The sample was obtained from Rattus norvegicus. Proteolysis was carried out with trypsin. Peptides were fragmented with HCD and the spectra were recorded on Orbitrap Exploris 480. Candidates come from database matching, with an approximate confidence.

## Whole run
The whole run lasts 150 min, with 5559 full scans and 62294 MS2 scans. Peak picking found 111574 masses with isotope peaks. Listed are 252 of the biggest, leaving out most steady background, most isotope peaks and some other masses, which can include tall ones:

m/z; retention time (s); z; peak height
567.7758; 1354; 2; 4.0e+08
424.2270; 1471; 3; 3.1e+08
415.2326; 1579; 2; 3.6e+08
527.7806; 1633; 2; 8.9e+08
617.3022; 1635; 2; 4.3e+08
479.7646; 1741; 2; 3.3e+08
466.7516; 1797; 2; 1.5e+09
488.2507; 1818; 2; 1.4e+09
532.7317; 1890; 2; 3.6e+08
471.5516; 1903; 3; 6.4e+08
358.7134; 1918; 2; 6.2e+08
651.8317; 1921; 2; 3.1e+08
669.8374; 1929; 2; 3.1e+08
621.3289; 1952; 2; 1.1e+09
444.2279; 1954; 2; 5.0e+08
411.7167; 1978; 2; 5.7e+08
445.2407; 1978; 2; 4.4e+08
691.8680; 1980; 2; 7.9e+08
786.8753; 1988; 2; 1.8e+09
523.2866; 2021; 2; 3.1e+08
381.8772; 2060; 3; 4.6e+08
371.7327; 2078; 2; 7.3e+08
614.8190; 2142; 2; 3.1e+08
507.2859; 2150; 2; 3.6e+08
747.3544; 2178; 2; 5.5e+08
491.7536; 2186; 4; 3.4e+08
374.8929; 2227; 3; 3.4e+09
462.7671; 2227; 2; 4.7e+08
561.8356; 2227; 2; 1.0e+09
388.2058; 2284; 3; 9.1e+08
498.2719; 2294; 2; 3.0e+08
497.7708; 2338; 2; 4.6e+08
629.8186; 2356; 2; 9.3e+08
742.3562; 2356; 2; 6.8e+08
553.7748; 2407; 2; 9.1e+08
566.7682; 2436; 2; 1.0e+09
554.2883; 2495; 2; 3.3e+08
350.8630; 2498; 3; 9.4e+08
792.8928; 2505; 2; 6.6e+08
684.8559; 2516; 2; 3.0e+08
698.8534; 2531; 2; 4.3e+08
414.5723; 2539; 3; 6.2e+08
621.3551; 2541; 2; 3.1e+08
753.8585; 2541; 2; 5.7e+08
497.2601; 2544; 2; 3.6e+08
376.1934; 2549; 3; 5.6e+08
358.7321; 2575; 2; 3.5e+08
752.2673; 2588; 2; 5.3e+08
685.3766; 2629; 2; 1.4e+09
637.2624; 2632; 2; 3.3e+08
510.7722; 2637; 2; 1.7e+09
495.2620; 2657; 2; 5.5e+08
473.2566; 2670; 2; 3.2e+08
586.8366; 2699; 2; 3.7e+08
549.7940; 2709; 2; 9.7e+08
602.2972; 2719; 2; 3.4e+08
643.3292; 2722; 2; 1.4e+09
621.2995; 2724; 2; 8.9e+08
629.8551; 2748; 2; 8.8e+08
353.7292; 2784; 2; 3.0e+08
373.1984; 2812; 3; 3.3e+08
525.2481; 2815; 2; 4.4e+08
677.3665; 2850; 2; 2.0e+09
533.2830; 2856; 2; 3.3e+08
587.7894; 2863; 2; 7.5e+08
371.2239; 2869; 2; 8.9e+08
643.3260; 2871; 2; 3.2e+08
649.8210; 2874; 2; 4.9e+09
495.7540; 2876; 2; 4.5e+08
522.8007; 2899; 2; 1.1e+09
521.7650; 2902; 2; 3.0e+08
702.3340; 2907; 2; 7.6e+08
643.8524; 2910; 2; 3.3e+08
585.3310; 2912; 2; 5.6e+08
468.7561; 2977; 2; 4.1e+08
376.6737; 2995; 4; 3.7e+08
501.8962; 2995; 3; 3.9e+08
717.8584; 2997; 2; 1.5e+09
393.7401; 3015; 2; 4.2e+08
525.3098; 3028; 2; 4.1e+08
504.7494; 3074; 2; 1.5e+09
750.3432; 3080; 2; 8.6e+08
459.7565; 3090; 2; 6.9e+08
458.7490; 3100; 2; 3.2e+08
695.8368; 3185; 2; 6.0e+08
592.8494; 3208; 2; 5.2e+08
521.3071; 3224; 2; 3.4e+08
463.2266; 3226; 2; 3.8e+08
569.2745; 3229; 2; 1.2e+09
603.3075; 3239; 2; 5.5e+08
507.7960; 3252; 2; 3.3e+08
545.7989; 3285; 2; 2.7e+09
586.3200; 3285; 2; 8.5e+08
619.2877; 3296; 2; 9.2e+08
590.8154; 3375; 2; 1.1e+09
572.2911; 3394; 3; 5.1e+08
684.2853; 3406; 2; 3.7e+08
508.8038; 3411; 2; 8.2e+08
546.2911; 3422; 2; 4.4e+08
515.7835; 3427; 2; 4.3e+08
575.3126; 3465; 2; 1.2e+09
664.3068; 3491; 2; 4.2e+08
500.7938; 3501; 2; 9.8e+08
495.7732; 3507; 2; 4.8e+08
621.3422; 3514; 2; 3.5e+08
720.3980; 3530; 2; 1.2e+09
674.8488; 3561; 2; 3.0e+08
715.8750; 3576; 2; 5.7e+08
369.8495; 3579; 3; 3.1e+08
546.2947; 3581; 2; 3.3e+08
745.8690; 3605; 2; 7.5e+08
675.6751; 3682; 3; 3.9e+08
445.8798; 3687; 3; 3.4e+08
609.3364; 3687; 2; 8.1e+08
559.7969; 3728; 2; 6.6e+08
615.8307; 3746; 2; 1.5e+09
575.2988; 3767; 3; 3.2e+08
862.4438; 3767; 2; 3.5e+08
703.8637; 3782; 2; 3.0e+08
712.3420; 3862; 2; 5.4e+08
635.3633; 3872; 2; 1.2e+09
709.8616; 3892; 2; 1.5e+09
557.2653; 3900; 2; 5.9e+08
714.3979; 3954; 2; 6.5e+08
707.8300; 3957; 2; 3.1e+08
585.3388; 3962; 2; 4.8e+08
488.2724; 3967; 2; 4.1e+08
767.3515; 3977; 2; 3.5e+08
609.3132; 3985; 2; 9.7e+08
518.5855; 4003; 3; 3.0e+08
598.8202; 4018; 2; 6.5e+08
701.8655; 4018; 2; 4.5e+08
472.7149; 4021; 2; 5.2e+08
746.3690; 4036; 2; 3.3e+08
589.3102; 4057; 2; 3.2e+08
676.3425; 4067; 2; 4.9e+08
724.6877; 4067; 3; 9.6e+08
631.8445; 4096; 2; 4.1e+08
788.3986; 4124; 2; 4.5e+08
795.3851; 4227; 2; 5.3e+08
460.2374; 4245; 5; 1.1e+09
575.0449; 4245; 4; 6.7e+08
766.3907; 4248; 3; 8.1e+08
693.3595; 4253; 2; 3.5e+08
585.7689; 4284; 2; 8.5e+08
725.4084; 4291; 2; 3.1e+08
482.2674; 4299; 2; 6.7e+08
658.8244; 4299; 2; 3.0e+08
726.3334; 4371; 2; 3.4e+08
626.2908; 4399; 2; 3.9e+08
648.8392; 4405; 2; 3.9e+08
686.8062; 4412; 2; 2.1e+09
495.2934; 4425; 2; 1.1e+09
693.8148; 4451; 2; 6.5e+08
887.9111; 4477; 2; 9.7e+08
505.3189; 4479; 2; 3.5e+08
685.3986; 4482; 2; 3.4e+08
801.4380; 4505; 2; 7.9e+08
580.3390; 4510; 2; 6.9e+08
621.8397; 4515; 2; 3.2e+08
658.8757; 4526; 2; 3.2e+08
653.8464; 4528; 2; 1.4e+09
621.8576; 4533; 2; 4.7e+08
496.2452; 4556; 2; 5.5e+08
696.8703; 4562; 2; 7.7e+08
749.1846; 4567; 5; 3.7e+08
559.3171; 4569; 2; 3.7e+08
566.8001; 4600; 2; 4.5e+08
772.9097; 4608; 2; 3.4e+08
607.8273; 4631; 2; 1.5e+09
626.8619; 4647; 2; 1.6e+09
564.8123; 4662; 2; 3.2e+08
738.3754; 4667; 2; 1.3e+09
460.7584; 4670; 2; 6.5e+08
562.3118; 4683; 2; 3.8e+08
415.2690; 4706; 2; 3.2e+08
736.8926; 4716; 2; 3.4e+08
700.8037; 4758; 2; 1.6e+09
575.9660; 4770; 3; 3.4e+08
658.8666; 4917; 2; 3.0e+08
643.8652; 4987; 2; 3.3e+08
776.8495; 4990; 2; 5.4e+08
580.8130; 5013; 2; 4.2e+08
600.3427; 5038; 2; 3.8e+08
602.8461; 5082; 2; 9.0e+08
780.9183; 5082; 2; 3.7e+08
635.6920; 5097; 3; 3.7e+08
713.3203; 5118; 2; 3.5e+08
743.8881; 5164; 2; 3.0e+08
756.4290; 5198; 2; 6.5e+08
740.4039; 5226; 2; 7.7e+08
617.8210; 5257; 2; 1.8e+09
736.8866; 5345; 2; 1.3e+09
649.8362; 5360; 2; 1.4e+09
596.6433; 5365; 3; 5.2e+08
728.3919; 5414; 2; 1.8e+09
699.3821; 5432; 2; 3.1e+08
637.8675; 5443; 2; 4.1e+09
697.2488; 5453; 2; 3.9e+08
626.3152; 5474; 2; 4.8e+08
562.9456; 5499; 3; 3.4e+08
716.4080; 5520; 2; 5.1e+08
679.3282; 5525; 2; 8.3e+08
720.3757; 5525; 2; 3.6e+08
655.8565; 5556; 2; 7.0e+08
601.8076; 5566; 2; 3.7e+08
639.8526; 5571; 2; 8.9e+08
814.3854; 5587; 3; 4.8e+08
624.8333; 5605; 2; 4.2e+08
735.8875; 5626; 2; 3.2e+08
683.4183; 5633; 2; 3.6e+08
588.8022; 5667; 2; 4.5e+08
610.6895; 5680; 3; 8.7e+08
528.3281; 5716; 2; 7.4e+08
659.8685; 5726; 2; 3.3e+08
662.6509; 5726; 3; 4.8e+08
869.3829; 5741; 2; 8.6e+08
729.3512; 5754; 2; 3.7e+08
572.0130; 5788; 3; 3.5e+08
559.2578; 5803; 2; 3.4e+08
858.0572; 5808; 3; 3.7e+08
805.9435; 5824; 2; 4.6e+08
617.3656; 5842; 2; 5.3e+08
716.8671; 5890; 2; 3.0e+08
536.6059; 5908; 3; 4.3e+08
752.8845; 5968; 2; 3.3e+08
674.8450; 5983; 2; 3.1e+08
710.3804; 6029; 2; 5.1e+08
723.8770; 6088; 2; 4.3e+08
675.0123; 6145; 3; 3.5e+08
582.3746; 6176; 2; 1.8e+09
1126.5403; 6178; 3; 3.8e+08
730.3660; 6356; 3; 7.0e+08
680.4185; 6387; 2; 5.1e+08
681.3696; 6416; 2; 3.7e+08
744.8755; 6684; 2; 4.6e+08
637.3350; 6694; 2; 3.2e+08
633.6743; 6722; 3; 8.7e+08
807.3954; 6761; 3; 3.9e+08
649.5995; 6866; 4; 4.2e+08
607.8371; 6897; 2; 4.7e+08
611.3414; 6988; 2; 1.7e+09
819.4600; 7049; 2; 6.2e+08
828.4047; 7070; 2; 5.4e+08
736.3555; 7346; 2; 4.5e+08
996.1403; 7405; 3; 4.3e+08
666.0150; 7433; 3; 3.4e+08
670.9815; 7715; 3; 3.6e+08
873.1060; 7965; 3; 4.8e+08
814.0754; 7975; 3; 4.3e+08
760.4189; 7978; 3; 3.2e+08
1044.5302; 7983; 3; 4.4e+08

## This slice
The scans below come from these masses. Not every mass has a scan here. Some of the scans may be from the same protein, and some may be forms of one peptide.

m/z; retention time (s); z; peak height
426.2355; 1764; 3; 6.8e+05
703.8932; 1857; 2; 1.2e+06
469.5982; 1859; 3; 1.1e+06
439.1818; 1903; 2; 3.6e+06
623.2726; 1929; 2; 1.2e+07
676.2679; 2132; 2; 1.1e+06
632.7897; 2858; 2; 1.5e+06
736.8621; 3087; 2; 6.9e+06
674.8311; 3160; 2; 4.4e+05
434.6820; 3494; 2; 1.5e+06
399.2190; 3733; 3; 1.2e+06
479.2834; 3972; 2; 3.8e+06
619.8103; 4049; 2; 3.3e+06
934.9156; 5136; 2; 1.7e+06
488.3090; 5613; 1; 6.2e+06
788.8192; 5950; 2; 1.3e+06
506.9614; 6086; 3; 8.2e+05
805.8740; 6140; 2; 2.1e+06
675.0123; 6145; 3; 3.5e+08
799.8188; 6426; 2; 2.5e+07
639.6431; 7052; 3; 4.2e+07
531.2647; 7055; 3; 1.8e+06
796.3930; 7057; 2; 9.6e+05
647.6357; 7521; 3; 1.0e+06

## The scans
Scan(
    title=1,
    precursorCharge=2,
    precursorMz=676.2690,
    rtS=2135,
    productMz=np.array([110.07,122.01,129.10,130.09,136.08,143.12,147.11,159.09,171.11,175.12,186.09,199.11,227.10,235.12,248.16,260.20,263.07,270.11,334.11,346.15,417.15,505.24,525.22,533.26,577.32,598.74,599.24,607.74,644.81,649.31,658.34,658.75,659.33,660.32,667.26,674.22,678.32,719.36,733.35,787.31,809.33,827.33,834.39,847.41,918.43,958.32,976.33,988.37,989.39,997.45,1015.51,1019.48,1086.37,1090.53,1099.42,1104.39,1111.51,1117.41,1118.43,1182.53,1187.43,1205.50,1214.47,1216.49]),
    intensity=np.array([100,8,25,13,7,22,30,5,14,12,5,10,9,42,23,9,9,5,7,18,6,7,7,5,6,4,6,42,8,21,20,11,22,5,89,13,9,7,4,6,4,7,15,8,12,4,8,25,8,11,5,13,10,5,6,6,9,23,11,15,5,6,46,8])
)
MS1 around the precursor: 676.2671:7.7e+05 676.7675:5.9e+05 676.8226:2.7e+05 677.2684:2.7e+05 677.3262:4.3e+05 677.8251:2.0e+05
Sequences that fit:
- HPESNLC[+45.9877]C[+45.9877]QTK - 99%
Protein: Alcohol dehydrogenase 1 (Adh1, P06757)
Ion assignments: immonium H 110.07; y1-18 129.10; y1-17 130.09; y1 147.11; internal PE-28 199.11; internal PE 227.10; b2 235.12; y2 248.16; b3-18 346.15; y4 525.22; y10-18^2 598.74; y10-18^2 iso1 599.24; y10^2 607.74; b6-18 660.32; prec-18^2 667.26; y5 674.22; b6 678.32; y6 787.31; b8-18 958.32; y8 988.37; b9-18 1086.37; y9-18 1099.42; b9 1104.39; y9 1117.41; b10-18 1187.43; y10 1214.47

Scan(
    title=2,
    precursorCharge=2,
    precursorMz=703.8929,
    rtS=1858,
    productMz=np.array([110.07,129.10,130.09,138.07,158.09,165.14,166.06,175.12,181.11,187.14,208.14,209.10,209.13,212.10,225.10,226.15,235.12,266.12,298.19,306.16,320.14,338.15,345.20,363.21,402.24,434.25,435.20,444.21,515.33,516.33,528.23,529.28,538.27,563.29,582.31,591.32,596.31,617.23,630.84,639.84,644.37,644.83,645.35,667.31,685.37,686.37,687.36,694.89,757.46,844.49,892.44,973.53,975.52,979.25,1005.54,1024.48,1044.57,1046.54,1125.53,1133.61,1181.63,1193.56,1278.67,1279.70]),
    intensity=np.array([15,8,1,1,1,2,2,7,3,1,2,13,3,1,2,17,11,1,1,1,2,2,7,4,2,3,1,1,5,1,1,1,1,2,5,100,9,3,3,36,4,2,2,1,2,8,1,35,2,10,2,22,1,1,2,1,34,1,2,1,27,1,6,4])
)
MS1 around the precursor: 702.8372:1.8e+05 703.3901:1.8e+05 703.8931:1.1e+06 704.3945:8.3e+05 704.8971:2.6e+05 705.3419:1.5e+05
Sequences that fit:
- KPHAESLELQVR - 99%
Protein: Extended synaptotagmin-1 (Esyt1, Q9Z1X1)
Ion assignments: immonium H 110.07; y1-17 158.09; y1 175.12; internal HA-28 181.11; b2-18 208.14; internal HA 209.10; b2-17 209.13; b2 226.15; internal PH 235.12; internal PHA 306.16; internal HAE-18 320.14; internal HAE 338.15; b3-18 345.20; b3 363.21; y3 402.24; b4 434.25; internal PHAE 435.20; y4 515.33; b5 563.29; y10-18^2 582.31; y10^2 591.32; y11-18^2 630.84; y11^2 639.84; y5 644.37; prec-18^2 694.89; y6 757.46; y7 844.49; b8 892.44; y8 973.53; b9 1005.54; y9 1044.57; y10 1181.63; y11 1278.67

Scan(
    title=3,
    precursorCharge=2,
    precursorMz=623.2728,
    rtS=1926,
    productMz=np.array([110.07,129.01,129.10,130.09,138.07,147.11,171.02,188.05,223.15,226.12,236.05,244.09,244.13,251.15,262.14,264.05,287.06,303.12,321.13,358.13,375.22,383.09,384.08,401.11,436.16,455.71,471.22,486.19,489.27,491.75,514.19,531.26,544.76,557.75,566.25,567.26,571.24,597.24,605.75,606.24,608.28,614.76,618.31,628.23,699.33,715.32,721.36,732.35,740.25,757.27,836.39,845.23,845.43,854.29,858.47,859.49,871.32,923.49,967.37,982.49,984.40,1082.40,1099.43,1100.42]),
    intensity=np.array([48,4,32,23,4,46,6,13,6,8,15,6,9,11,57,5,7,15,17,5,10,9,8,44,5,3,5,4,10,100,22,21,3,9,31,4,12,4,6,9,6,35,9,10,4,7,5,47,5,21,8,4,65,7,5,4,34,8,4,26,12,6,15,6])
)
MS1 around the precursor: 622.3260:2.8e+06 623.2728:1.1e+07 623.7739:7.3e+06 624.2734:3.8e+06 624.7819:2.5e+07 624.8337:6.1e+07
Sequences that fit:
- NC[+45.9877]HLNENIDK - 99%
Protein: Isopentenyl-diphosphate Delta-isomerase 1 (Idi1, O35760)
Ion assignments: immonium H 110.07; y1-18 129.10; y1-17 130.09; y1 147.11; internal HL-28 223.15; a2 236.05; internal NE 244.09; y2-18 244.13; internal HL 251.15; y2 262.14; b2 264.05; internal C[+45.9877]H 287.06; internal NEN 358.13; y3 375.22; b3-18 383.09; b3-17 384.08; b3 401.11; b7^2 436.16; internal LNEN 471.22; a4 486.19; y4 489.27; y8^2 491.75; b4 514.19; y9^2 566.25; prec-17^2 614.76; y5 618.31; b5 628.23; y6-17 715.32; y6 732.35; b6-17 740.25; b6 757.27; y7 845.43; b7-17 854.29; b7 871.32; b8-17 967.37; y8 982.49; b8 984.40; b9-17 1082.40; b9 1099.43

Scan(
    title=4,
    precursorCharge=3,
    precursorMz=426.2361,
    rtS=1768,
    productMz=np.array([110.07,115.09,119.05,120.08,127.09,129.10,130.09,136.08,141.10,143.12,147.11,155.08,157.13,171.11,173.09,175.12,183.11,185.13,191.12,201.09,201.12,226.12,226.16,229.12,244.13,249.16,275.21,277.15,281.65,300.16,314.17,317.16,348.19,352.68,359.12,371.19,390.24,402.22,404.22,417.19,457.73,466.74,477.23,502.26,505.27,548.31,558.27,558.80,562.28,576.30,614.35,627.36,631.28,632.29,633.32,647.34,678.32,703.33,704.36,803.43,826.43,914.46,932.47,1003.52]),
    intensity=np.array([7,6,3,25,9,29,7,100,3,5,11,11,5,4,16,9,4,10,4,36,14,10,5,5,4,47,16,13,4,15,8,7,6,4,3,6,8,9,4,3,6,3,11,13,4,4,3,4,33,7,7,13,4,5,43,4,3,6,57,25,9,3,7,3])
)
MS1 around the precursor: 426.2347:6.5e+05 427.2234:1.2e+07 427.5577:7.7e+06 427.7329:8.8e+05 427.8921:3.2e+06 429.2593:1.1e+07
Sequences that fit:
- GPAPKPDPLAGEK - 90%
Protein: CD2-associated protein (Cd2ap, F1LRS8)
Ion assignments: a2 127.09; y1-18 129.10; y1-17 130.09; y1 147.11; b2 155.08; b3 226.12; y4 404.22; y6 614.35; y8 826.43
Probable second peptide in the scan: YLAEVAAGDDKK/3 at m/z 427.22, with y2 275.21; b2 277.15; b3 348.19; y3 390.24; b4 477.23; y5 562.28; b5 576.30; y6 633.32; b6 647.34; y7 704.36; y8 803.43; y9 932.47

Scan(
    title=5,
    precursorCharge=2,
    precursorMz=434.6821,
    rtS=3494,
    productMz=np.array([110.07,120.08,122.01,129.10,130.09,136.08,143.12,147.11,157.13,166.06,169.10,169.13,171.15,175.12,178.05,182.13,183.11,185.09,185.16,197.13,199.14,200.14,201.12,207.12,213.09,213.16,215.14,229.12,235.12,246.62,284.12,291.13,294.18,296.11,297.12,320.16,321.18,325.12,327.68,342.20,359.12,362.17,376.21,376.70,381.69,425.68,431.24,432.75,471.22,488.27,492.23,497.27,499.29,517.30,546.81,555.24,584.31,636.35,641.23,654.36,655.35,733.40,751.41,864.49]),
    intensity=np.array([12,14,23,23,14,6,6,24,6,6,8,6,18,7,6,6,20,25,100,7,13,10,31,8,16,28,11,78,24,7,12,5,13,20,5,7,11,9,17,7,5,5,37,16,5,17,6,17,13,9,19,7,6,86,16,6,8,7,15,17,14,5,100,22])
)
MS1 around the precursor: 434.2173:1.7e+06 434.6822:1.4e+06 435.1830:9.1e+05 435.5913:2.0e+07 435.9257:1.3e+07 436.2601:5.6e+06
Sequences that fit:
- QVC[+45.9877]PVC[+45.9877]K - 90%
Protein: E3 ubiquitin-protein ligase RNF185 (Rnf185, Q568Y3)
Ion assignments: y1-18 129.10; y1-17 130.09; y1 147.11; a2 200.14; y4^2 246.62; y2 296.11; b3-18 359.12; prec-18^2 425.68; y4 492.23; b5-18 555.24; y5 641.23
Probable second peptide in the scan: LVVELPHPVSSK/3 at m/z 435.59, with b2 213.16; y3 321.18; y5 517.30; y6 654.36; y7 751.41; y8 864.49

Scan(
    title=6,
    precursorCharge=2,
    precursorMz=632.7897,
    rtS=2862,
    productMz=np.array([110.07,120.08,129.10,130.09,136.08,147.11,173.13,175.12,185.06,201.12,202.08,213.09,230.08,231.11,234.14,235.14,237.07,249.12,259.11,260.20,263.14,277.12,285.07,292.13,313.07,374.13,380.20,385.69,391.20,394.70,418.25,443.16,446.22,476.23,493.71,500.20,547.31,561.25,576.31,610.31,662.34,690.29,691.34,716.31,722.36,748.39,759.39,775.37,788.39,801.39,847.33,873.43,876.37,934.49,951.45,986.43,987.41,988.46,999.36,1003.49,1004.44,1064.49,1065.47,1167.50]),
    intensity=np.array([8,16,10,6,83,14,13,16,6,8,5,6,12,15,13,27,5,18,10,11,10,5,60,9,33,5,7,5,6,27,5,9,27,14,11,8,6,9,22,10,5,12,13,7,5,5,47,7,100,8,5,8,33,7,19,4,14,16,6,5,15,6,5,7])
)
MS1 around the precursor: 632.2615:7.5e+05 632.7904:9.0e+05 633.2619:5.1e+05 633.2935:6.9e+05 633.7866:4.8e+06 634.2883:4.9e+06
Sequences that fit:
- EFDNPDTADLK - 99%
Protein: RCC1 and BTB domain-containing protein 2 (Rcbtb2, Q6P798)
Ion assignments: immonium F 120.08; y1-18 129.10; y1-17 130.09; y1 147.11; a2 249.12; b2-18 259.11; y2 260.20; b2 277.12; b3-18 374.13; y7^2 380.20; y5 547.31; y6 662.34; y7 759.39; y8 873.43; y9 988.46
Probable second peptide in the scan: VYQWEDPDSK/2 at m/z 633.79, with y2 234.14; b2 263.14; b3 391.20; y4 446.22; y5 561.25; y6 690.29; y7 876.37; y8 1004.44; y9 1167.50

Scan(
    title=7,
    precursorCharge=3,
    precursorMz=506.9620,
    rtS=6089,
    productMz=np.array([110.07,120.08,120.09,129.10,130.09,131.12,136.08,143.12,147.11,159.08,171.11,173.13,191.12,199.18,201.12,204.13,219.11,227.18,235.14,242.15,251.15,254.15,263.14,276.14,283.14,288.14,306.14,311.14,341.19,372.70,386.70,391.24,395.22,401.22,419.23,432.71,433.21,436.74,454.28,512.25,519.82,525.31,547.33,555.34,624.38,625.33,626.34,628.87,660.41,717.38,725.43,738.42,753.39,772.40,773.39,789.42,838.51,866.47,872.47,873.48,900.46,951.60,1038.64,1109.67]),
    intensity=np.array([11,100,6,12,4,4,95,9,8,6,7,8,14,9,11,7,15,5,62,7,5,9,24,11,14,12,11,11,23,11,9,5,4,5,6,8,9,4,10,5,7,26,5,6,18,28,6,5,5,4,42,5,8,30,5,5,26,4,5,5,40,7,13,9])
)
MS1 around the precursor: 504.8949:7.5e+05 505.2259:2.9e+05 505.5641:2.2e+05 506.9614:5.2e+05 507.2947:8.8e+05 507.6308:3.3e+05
Sequences that fit:
- VYFASLLTVALHGK - 99%
Protein: Plexin-B2 (Plxnb2, A6K7K6)
Ion assignments: immonium H 110.07; immonium F 120.08; y1-18 129.10; y1-17 130.09; immonium Y 136.08; internal VA-28 143.12; y1 147.11; internal AS 159.08; internal VA 171.11; internal SL-28 173.13; internal FA-28 191.12; internal LL-28 199.18; internal SL 201.12; y2 204.13; internal FA 219.11; internal LL 227.18; a2 235.14; internal LH 251.15; b2 263.14; internal YF-28 283.14; internal FAS-18 288.14; internal FAS 306.14; internal YF 311.14; y3 341.19; y4 454.28; y10^2 519.82; y5 525.31; y11^2 555.34; y6 624.38; y12^2 628.87; y7 725.43; y8 838.51; y9 951.60; y10 1038.64; y11 1109.67

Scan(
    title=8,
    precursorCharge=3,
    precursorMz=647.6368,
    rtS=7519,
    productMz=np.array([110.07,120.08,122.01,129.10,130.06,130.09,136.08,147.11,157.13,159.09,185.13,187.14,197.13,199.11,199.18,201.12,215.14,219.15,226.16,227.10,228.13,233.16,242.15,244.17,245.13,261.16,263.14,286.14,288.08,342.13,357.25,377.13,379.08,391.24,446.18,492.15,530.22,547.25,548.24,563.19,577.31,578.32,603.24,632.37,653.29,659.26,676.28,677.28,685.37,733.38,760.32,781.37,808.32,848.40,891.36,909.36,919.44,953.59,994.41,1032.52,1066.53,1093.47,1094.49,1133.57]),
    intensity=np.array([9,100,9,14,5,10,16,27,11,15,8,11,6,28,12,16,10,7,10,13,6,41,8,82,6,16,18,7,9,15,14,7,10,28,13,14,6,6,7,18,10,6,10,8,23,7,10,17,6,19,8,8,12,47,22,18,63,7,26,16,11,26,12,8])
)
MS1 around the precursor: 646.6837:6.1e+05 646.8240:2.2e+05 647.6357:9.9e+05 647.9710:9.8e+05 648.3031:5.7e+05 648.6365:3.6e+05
Sequences that fit:
- FLDGDEMTLADC[+45.9877]NLLPK - 99%
Protein: Chloride intracellular channel protein 4 (Clic4, Q9Z0W7)
Ion assignments: immonium F 120.08; y1-18 129.10; y1-17 130.09; y1 147.11; internal LA-28 157.13; internal LA 185.13; internal TL-28 187.14; internal TL-18 197.13; internal TL 215.14; y2-18 226.16; internal NL 228.13; a2 233.16; y2 244.17; b2 261.16; internal LDG 286.14; internal DGD 288.08; y3 357.25; internal DC[+45.9877]N 379.08; internal DC[+45.9877]NL 492.15; b5-18 530.22; b5 548.24; b6 677.28; y6 733.38; b7 808.32; y7 848.40; b8-18 891.36; b8 909.36; y8 919.44; y9 1032.52; y10 1133.57

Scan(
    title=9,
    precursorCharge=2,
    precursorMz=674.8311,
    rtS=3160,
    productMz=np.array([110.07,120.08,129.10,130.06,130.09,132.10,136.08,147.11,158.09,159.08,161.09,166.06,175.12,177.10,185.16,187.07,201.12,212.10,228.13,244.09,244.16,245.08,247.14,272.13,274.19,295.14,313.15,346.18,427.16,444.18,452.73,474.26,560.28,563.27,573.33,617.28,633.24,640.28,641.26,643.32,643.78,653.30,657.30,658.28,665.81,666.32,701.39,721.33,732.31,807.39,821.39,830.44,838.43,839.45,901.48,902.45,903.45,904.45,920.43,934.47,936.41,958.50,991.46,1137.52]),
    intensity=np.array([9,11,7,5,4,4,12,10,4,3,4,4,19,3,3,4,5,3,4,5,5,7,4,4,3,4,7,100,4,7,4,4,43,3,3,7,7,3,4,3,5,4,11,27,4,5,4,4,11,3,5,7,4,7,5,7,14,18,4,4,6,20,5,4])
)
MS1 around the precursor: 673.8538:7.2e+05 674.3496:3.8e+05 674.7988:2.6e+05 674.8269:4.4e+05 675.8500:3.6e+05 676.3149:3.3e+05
Sequences that fit:
- GEGFGAEQVAEVR - 99%
Protein: Nesprin-2 (Syne2, A0A8I5ZNW6)
Ion assignments: immonium F 120.08; y1-17 158.09; a2 159.08; y1 175.12; b2 187.07; b3 244.09; y2 274.19; y4 474.26; y5 573.33; prec-18^2 665.81; prec-17^2 666.32; y6 701.39; y7 830.44; y8 901.48; y9 958.50

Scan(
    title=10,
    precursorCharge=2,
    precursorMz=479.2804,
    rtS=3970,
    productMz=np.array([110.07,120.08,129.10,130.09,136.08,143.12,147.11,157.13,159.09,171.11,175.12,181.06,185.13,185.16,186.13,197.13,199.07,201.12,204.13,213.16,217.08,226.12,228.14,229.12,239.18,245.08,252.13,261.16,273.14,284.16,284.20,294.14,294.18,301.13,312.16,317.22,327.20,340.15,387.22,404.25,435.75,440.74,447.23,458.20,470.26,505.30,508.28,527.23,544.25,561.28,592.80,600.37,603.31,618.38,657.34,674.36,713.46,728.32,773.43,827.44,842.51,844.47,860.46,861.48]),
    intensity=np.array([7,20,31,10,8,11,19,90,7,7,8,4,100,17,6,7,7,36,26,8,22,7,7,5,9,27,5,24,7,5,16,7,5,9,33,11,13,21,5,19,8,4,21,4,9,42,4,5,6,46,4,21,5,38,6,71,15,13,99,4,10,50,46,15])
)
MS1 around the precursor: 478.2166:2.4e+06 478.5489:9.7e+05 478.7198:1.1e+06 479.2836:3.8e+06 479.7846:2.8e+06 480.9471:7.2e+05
Sequences that fit:
- LAVLNWNK - 99%
Protein: Spermidine/spermine N1-acetyltransferase family member 2 (Sat2, A0A0G2K1J8)
Ion assignments: y1-18 129.10; y1-17 130.09; internal AV-28 143.12; y1 147.11; a2 157.13; immonium W 159.09; internal AV 171.11; b2 185.13; internal VL 213.16; internal LN 228.14; y2 261.16; internal NW-28 273.14; b3 284.20; internal NW 301.13; internal VLN 327.20; y6^2 387.22; y3 447.23; y4-17 544.25; y4 561.28; y5 674.36; y6 773.43; y7-17 827.44; y7 844.47

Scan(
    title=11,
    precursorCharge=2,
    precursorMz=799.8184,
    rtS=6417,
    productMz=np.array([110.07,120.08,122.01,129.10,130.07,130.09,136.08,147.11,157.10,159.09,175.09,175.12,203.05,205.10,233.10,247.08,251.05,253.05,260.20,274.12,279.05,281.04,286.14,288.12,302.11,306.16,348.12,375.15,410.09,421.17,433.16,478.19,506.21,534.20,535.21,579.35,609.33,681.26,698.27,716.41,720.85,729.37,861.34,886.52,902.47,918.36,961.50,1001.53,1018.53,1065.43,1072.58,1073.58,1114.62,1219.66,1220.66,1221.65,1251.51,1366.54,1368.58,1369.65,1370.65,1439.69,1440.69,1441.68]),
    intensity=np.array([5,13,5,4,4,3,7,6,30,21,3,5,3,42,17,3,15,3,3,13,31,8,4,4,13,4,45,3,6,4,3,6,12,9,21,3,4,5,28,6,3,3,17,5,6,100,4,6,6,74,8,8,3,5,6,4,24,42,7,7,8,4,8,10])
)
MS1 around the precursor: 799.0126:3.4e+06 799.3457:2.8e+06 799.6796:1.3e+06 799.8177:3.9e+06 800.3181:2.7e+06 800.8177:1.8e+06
Sequences that fit:
- TMDWFGYYGGPC[+45.9877]R - 99%
Protein: 4-hydroxy-2-oxoglutarate aldolase, mitochondrial (Hoga1, A6JHA2)
Ion assignments: immonium F 120.08; immonium Y 136.08; immonium W 159.09; y1 175.12; a2 205.10; b2 233.10; internal MD 247.08; internal DW-28 274.12; internal DW 302.11; b3 348.12; y3 421.17; y4 478.19; a4 506.21; b4 534.20; y5 535.21; b5 681.26; y6 698.27; y7 861.34; y8 918.36; y9 1065.43; y10 1251.51; y11 1366.54

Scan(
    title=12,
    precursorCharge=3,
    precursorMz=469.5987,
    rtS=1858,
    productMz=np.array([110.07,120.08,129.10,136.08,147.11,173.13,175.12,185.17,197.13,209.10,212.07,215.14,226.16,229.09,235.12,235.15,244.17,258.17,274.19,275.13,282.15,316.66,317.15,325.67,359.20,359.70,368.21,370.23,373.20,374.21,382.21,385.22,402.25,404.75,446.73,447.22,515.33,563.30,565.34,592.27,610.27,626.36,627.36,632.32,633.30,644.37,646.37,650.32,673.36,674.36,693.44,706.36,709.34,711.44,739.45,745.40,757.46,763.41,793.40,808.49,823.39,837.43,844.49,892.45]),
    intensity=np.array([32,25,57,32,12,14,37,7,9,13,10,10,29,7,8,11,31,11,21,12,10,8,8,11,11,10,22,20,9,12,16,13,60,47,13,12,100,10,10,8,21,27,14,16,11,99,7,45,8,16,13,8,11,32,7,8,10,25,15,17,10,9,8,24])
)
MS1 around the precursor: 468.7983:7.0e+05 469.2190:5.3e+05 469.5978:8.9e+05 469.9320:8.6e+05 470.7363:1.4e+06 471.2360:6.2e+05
The same neutral mass as scan 2, in a different charge state and at about the same time. Shared peaks include that scan's b2, b5, b8, y1, y3, y4, y5 and y7.
Sequences that fit:
- KPHAESLELQVR - 99%
Protein: Extended synaptotagmin-1 (Esyt1, Q9Z1X1)
Ion assignments: immonium H 110.07; y1 175.12; internal HA 209.10; b2 226.16; internal PH 235.12; y4^2 258.17; y2 274.19; b5^2 282.15; b6-18^2 316.66; b6-17^2 317.15; b6^2 325.67; y6-18^2 370.23; b7-18^2 373.20; b7^2 382.21; y3-17 385.22; y3 402.25; b8^2 446.73; y4 515.33; b5 563.30; y5-18 626.36; b6-18 632.32; b6-17 633.30; y5 644.37; b6 650.32; y6-18 739.45; b7-18 745.40; b7 763.41; y7 844.49; b8 892.45

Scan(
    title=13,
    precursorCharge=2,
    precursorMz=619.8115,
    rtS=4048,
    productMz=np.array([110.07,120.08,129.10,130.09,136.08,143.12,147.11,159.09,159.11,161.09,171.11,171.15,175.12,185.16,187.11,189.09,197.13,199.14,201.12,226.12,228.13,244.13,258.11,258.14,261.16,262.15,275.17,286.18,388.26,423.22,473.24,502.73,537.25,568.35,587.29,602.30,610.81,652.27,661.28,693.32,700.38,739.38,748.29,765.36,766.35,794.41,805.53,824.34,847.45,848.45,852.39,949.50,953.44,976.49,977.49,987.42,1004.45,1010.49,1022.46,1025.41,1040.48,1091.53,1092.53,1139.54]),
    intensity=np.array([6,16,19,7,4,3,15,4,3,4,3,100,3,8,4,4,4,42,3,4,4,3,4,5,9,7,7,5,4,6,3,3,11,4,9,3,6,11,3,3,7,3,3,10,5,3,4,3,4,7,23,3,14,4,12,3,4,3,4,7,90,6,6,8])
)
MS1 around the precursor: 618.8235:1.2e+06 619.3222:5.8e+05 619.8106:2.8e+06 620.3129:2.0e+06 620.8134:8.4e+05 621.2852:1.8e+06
Sequences that fit:
- VVSTSLDC[+45.9877]LQK - 99%
Protein: Brefeldin A-inhibited guanine nucleotide-exchange protein 2 (Arfgef2, Q7TSU1)
Ion assignments: y1-18 129.10; y1-17 130.09; y1 147.11; internal VS-28 159.11; internal ST-28 161.09; a2 171.15; internal VS 187.11; internal ST 189.09; b2 199.14; internal SL 201.12; y2-17 258.14; y2 275.17; b3 286.18; y3 388.26; y4 537.25; y5 652.27; y6 765.36; y7 852.39; y8 953.44; y9-18 1022.46; y9 1040.48; y10 1139.54

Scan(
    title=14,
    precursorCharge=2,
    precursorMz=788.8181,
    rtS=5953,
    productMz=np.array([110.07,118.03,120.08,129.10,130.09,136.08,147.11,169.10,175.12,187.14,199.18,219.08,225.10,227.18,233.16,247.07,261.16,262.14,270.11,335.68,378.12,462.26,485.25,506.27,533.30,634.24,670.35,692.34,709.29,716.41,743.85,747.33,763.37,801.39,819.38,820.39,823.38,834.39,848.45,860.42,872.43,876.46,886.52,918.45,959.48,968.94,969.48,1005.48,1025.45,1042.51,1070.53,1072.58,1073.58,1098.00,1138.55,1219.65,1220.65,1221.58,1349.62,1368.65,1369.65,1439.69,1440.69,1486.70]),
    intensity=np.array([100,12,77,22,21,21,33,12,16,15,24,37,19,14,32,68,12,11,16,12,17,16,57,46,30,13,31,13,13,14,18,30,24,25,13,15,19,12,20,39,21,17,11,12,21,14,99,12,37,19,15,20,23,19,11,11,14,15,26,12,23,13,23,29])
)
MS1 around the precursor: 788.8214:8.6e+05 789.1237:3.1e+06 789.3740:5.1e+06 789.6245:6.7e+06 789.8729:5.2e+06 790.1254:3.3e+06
Sequences that fit:
- SDC[+45.9877]SLC[+45.9877]LAADPAYR - 90%
Protein: Plexin-B2 (Plxnb2, A6K7K6)
Ion assignments: immonium Y 136.08; y1 175.12; y4 506.27; y6 692.34; y7 763.37; y8 876.46; y9 1025.45
Probable second peptide in the scan: ILGADTSVDLEETGR/2 at m/z 788.40, with b2 227.18; y7 819.38; y8 918.45; y9 1005.48; y13 1349.62

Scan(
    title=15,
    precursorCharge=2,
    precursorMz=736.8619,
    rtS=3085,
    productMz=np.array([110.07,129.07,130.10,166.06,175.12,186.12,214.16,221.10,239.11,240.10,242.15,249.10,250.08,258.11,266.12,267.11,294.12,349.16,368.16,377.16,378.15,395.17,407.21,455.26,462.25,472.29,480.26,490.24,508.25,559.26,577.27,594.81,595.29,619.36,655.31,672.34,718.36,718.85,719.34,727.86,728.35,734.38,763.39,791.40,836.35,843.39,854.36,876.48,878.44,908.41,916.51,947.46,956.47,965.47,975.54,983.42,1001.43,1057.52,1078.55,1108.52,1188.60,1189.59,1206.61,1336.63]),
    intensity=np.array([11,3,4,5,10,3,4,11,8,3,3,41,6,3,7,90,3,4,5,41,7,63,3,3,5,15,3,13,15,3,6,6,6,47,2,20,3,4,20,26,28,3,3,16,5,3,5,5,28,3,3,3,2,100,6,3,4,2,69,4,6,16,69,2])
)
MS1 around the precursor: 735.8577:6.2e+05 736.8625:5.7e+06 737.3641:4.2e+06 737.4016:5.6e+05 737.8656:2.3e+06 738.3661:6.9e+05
Sequences that fit:
- EHQISSGDFPSLR - 99%
Protein: EH domain-containing protein 1 (Ehd1, Q641Z6)
Ion assignments: immonium H 110.07; y1 175.12; internal QI-28 214.16; a2 239.11; internal QI 242.15; b2-18 249.10; internal HQ 266.12; b2 267.11; b3-18 377.16; b3 395.17; y4-17 455.26; y4 472.29; a4 480.26; b4-18 490.24; b4 508.25; b5-18 577.27; y11-18^2 594.81; y5 619.36; y12^2 672.34; prec-18^2 727.86; prec-17^2 728.35; y6 734.38; y7 791.40; b8-18 836.35; b8 854.36; y8 878.44; y9-18 947.46; y9 965.47; b9-18 983.42; b9 1001.43; y10 1078.55; y11-18 1188.60; y11-17 1189.59; y11 1206.61

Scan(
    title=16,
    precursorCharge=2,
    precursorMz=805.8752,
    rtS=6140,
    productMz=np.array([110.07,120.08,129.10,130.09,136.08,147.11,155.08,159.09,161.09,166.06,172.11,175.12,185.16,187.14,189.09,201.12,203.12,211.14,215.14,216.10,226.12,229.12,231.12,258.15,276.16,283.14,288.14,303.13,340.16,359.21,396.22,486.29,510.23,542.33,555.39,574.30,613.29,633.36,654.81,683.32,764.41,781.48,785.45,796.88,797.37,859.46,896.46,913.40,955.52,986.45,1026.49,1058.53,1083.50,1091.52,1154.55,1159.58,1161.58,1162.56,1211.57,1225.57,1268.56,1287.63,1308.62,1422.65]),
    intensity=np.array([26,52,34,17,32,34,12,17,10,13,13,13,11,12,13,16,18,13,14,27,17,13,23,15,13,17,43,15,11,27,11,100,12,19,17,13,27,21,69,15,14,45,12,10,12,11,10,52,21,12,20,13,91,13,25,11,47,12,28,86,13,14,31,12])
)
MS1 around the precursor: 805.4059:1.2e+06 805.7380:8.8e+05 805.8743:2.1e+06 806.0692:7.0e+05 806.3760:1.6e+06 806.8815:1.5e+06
Sequences that fit:
- STGGPGAGLC[+45.9877]MFPLEK - 99%
Protein: Plexin-B2 (Plxnb2, A6K7K6)
Ion assignments: immonium F 120.08; y1-18 129.10; y1-17 130.09; y1 147.11; internal GP 155.08; a2 161.09; b2 189.09; internal PL 211.14; internal TGG 216.10; internal PGA 226.12; y2-18 258.15; y2 276.16; internal GPGA 283.14; b4 303.13; internal PGAGL 396.22; y4 486.29; b7-18 510.23; y5 633.36; y12^2 654.81; y13^2 683.32; y6 764.41; prec-18^2 796.88; prec-17^2 797.37; y7 913.40; y8 1026.49; y9 1083.50; y10 1154.55; y11 1211.57; y12 1308.62; y14 1422.65

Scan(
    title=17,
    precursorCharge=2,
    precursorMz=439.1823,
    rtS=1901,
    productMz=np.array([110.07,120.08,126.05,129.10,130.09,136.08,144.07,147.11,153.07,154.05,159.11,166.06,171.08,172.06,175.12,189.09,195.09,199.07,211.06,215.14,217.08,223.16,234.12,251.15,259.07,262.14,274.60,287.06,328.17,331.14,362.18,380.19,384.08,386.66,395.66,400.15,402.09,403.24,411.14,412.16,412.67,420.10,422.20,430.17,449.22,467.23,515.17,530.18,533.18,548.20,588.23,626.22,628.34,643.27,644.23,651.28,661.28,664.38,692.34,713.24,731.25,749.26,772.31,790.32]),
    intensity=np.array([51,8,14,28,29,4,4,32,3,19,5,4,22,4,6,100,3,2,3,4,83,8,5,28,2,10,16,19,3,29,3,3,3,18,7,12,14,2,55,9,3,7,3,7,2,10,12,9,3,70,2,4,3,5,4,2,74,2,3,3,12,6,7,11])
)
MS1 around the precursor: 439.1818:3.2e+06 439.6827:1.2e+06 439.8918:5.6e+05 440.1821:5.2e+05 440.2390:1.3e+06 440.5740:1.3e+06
Sequences that fit: unknown

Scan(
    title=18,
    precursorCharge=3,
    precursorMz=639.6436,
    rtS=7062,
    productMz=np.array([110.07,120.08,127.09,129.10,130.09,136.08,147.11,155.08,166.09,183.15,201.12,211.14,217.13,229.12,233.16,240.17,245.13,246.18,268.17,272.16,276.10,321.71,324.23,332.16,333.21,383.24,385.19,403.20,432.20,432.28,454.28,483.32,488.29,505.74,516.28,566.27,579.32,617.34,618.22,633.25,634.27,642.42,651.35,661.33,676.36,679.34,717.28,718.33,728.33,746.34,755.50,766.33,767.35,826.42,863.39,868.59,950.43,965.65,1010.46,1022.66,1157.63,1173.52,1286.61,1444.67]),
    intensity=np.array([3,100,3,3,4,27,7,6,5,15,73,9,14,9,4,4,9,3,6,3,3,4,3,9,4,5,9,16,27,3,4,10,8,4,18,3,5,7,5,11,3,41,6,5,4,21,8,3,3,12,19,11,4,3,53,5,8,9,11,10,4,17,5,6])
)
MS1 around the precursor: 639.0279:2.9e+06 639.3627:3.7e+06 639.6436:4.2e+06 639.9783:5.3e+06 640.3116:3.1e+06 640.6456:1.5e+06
Sequences that fit:
- DIPFSAIYFPC[+45.9877]YAHVK - 99%
Protein: Electrogenic aspartate/glutamate antiporter SLC25A13, mitochondrial (Slc25a13, F1LZW6)
Ion assignments: immonium H 110.07; immonium F 120.08; y1-18 129.10; y1-17 130.09; immonium Y 136.08; y1 147.11; internal IP-28 183.15; a2 201.12; internal IP 211.14; internal PF-28 217.13; b2 229.12; internal PF 245.13; y2 246.18; internal SAI 272.16; internal PFS 332.16; y3 383.24; internal PFSA 403.20; y7^2 432.20; y4 454.28; y8^2 505.74; internal PFSAI 516.28; y5 617.34; internal PC[+45.9877]YAH 618.22; internal PFSAIY 679.34; y6 766.33; y7 863.39; y8 1010.46; y9 1173.52; y10 1286.61; y12 1444.67

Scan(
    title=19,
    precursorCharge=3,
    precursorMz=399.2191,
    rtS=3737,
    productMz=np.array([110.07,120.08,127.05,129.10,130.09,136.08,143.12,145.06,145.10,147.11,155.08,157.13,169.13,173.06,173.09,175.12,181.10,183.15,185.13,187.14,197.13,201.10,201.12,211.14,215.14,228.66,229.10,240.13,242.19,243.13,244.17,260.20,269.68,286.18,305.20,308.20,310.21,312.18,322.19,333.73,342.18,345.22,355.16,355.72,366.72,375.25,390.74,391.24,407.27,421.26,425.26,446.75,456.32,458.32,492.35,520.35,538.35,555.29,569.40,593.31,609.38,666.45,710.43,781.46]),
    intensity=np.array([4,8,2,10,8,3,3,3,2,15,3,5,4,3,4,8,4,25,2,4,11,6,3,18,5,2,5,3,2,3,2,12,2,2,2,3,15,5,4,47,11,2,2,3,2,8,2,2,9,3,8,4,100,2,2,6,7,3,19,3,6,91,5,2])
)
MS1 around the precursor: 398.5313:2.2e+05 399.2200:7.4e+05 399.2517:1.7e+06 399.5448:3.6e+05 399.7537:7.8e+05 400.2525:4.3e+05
Sequences that fit:
- DGLEATALLHR - 90%
Protein: Plexin-B2 (Plxnb2, A6K7K6)
Ion assignments: immonium H 110.07; a2 145.06; b2 173.06; y1 175.12; y4^2 269.68; y5^2 305.20; y2 312.18; y6^2 355.72; y7^2 391.24; y3 425.26; y8-18^2 446.75; y4 538.35; y5 609.38; y6 710.43; y7 781.46
Probable second peptide in the scan: MPIPVIK/2 at m/z 399.25, with y1 147.11; b2 229.10; y2 260.20; b3 342.18; y4 456.32; y5 569.40; y6 666.45

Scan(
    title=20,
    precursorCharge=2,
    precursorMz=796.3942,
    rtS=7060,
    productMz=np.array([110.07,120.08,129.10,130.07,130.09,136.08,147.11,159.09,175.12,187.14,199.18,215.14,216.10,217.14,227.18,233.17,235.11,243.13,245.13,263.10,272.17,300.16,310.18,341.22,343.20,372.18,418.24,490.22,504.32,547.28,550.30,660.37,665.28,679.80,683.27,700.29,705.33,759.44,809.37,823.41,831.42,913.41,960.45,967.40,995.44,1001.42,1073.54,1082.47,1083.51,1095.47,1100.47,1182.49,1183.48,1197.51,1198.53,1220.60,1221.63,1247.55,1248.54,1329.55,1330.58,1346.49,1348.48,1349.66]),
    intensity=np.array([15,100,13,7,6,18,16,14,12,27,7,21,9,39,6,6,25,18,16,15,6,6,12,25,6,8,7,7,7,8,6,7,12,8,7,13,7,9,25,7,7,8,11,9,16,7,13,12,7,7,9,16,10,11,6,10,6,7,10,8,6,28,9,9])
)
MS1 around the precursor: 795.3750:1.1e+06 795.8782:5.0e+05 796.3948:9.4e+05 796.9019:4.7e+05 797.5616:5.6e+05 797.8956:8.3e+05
Sequences that fit:
- IEEFLEEVLC[+45.9877]PPK - 99%
Protein: Chloride intracellular channel protein 4 (Clic4, Q9Z0W7)
Ion assignments: immonium F 120.08; y1-18 129.10; y1-17 130.09; y1 147.11; a2 215.14; b2 243.13; y3 341.22; b3 372.18; y4 490.22; y7 831.42; y8 960.45; y9 1073.54; y10 1220.60; y11 1349.66

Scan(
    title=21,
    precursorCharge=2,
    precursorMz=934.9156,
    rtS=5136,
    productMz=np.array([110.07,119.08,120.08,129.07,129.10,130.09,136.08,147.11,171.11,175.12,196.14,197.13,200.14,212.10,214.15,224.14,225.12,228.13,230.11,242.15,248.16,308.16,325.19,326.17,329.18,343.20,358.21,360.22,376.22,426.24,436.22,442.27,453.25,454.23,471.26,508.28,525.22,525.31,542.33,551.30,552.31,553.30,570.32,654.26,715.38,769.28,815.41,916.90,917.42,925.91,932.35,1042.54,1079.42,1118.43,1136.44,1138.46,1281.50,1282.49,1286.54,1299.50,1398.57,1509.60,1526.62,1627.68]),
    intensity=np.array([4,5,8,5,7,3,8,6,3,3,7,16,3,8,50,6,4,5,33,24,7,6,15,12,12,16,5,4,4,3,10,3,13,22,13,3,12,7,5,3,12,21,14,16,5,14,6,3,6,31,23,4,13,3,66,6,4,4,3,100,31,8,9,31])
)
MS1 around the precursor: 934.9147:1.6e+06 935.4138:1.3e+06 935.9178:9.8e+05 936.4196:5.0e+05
Sequences that fit:
- QITQVYGFYDEC[+45.9877]QTK - 99%
Protein: Serine/threonine-protein phosphatase 6 catalytic subunit (Ppp6c, Q64620)
Ion assignments: immonium F 120.08; y1-18 129.10; y1-17 130.09; immonium Y 136.08; y1 147.11; internal QV-28 200.14; internal TQ-18 212.10; a2 214.15; b2-18 224.14; b2-17 225.12; internal QV 228.13; internal TQ 230.11; b2 242.15; y2 248.16; b3-18 325.19; b3-17 326.17; internal TQV 329.18; b3 343.20; y3-18 358.21; y3 376.22; internal ITQV 442.27; b4-18 453.25; b4-17 454.23; b4 471.26; y4 525.22; a5 542.33; b5-18 552.31; b5-17 553.30; b5 570.32; y5 654.26; b6-18 715.38; y6 769.28; prec-18^2 925.91; y7 932.35; y8 1079.42; y9-18 1118.43; y9 1136.44; y10 1299.50; y11 1398.57; y12-17 1509.60; y12 1526.62; y13 1627.68

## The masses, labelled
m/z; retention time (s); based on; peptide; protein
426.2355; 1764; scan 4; GPAPKPDPLAGEK; Cd2ap
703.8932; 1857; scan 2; KPHAESLELQVR; Esyt1
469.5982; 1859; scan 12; KPHAESLELQVR; Esyt1
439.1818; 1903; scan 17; not assigned; -
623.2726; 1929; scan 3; NC[+45.9877]HLNENIDK; Idi1
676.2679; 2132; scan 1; HPESNLC[+45.9877]C[+45.9877]QTK; Adh1
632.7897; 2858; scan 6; EFDNPDTADLK; Rcbtb2
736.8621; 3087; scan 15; EHQISSGDFPSLR; Ehd1
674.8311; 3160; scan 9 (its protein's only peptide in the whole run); GEGFGAEQVAEVR; Syne2 (rests on one peptide)
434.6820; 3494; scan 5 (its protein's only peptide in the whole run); QVC[+45.9877]PVC[+45.9877]K; Rnf185 (rests on one peptide)
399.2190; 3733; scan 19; DGLEATALLHR; Plxnb2
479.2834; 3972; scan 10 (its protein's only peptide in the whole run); LAVLNWNK; Sat2 (rests on one peptide)
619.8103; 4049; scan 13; VVSTSLDC[+45.9877]LQK; Arfgef2
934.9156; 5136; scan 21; QITQVYGFYDEC[+45.9877]QTK; Ppp6c
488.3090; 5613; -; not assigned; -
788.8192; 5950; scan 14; SDC[+45.9877]SLC[+45.9877]LAADPAYR; Plxnb2
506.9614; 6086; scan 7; VYFASLLTVALHGK; Plxnb2
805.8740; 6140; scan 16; STGGPGAGLC[+45.9877]MFPLEK; Plxnb2
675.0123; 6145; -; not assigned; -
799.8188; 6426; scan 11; TMDWFGYYGGPC[+45.9877]R; Hoga1
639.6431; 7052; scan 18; DIPFSAIYFPC[+45.9877]YAHVK; Slc25a13
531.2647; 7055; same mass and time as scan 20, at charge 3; IEEFLEEVLC[+45.9877]PPK; Clic4
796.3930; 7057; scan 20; IEEFLEEVLC[+45.9877]PPK; Clic4
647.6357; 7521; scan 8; FLDGDEMTLADC[+45.9877]NLLPK; Clic4

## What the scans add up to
- Scans 7, 14, 16 and 19: 4 peptides of Plexin-B2 (Plxnb2, A6K7K6). These scans cover residues 304-319, 379-389, 767-780 and 1351-1364 of its 1841 residues.
- Scans 8 and 20: 2 peptides of Chloride intracellular channel protein 4 (Clic4, Q9Z0W7). These scans cover residues 91-103 and 178-194 of its 253 residues.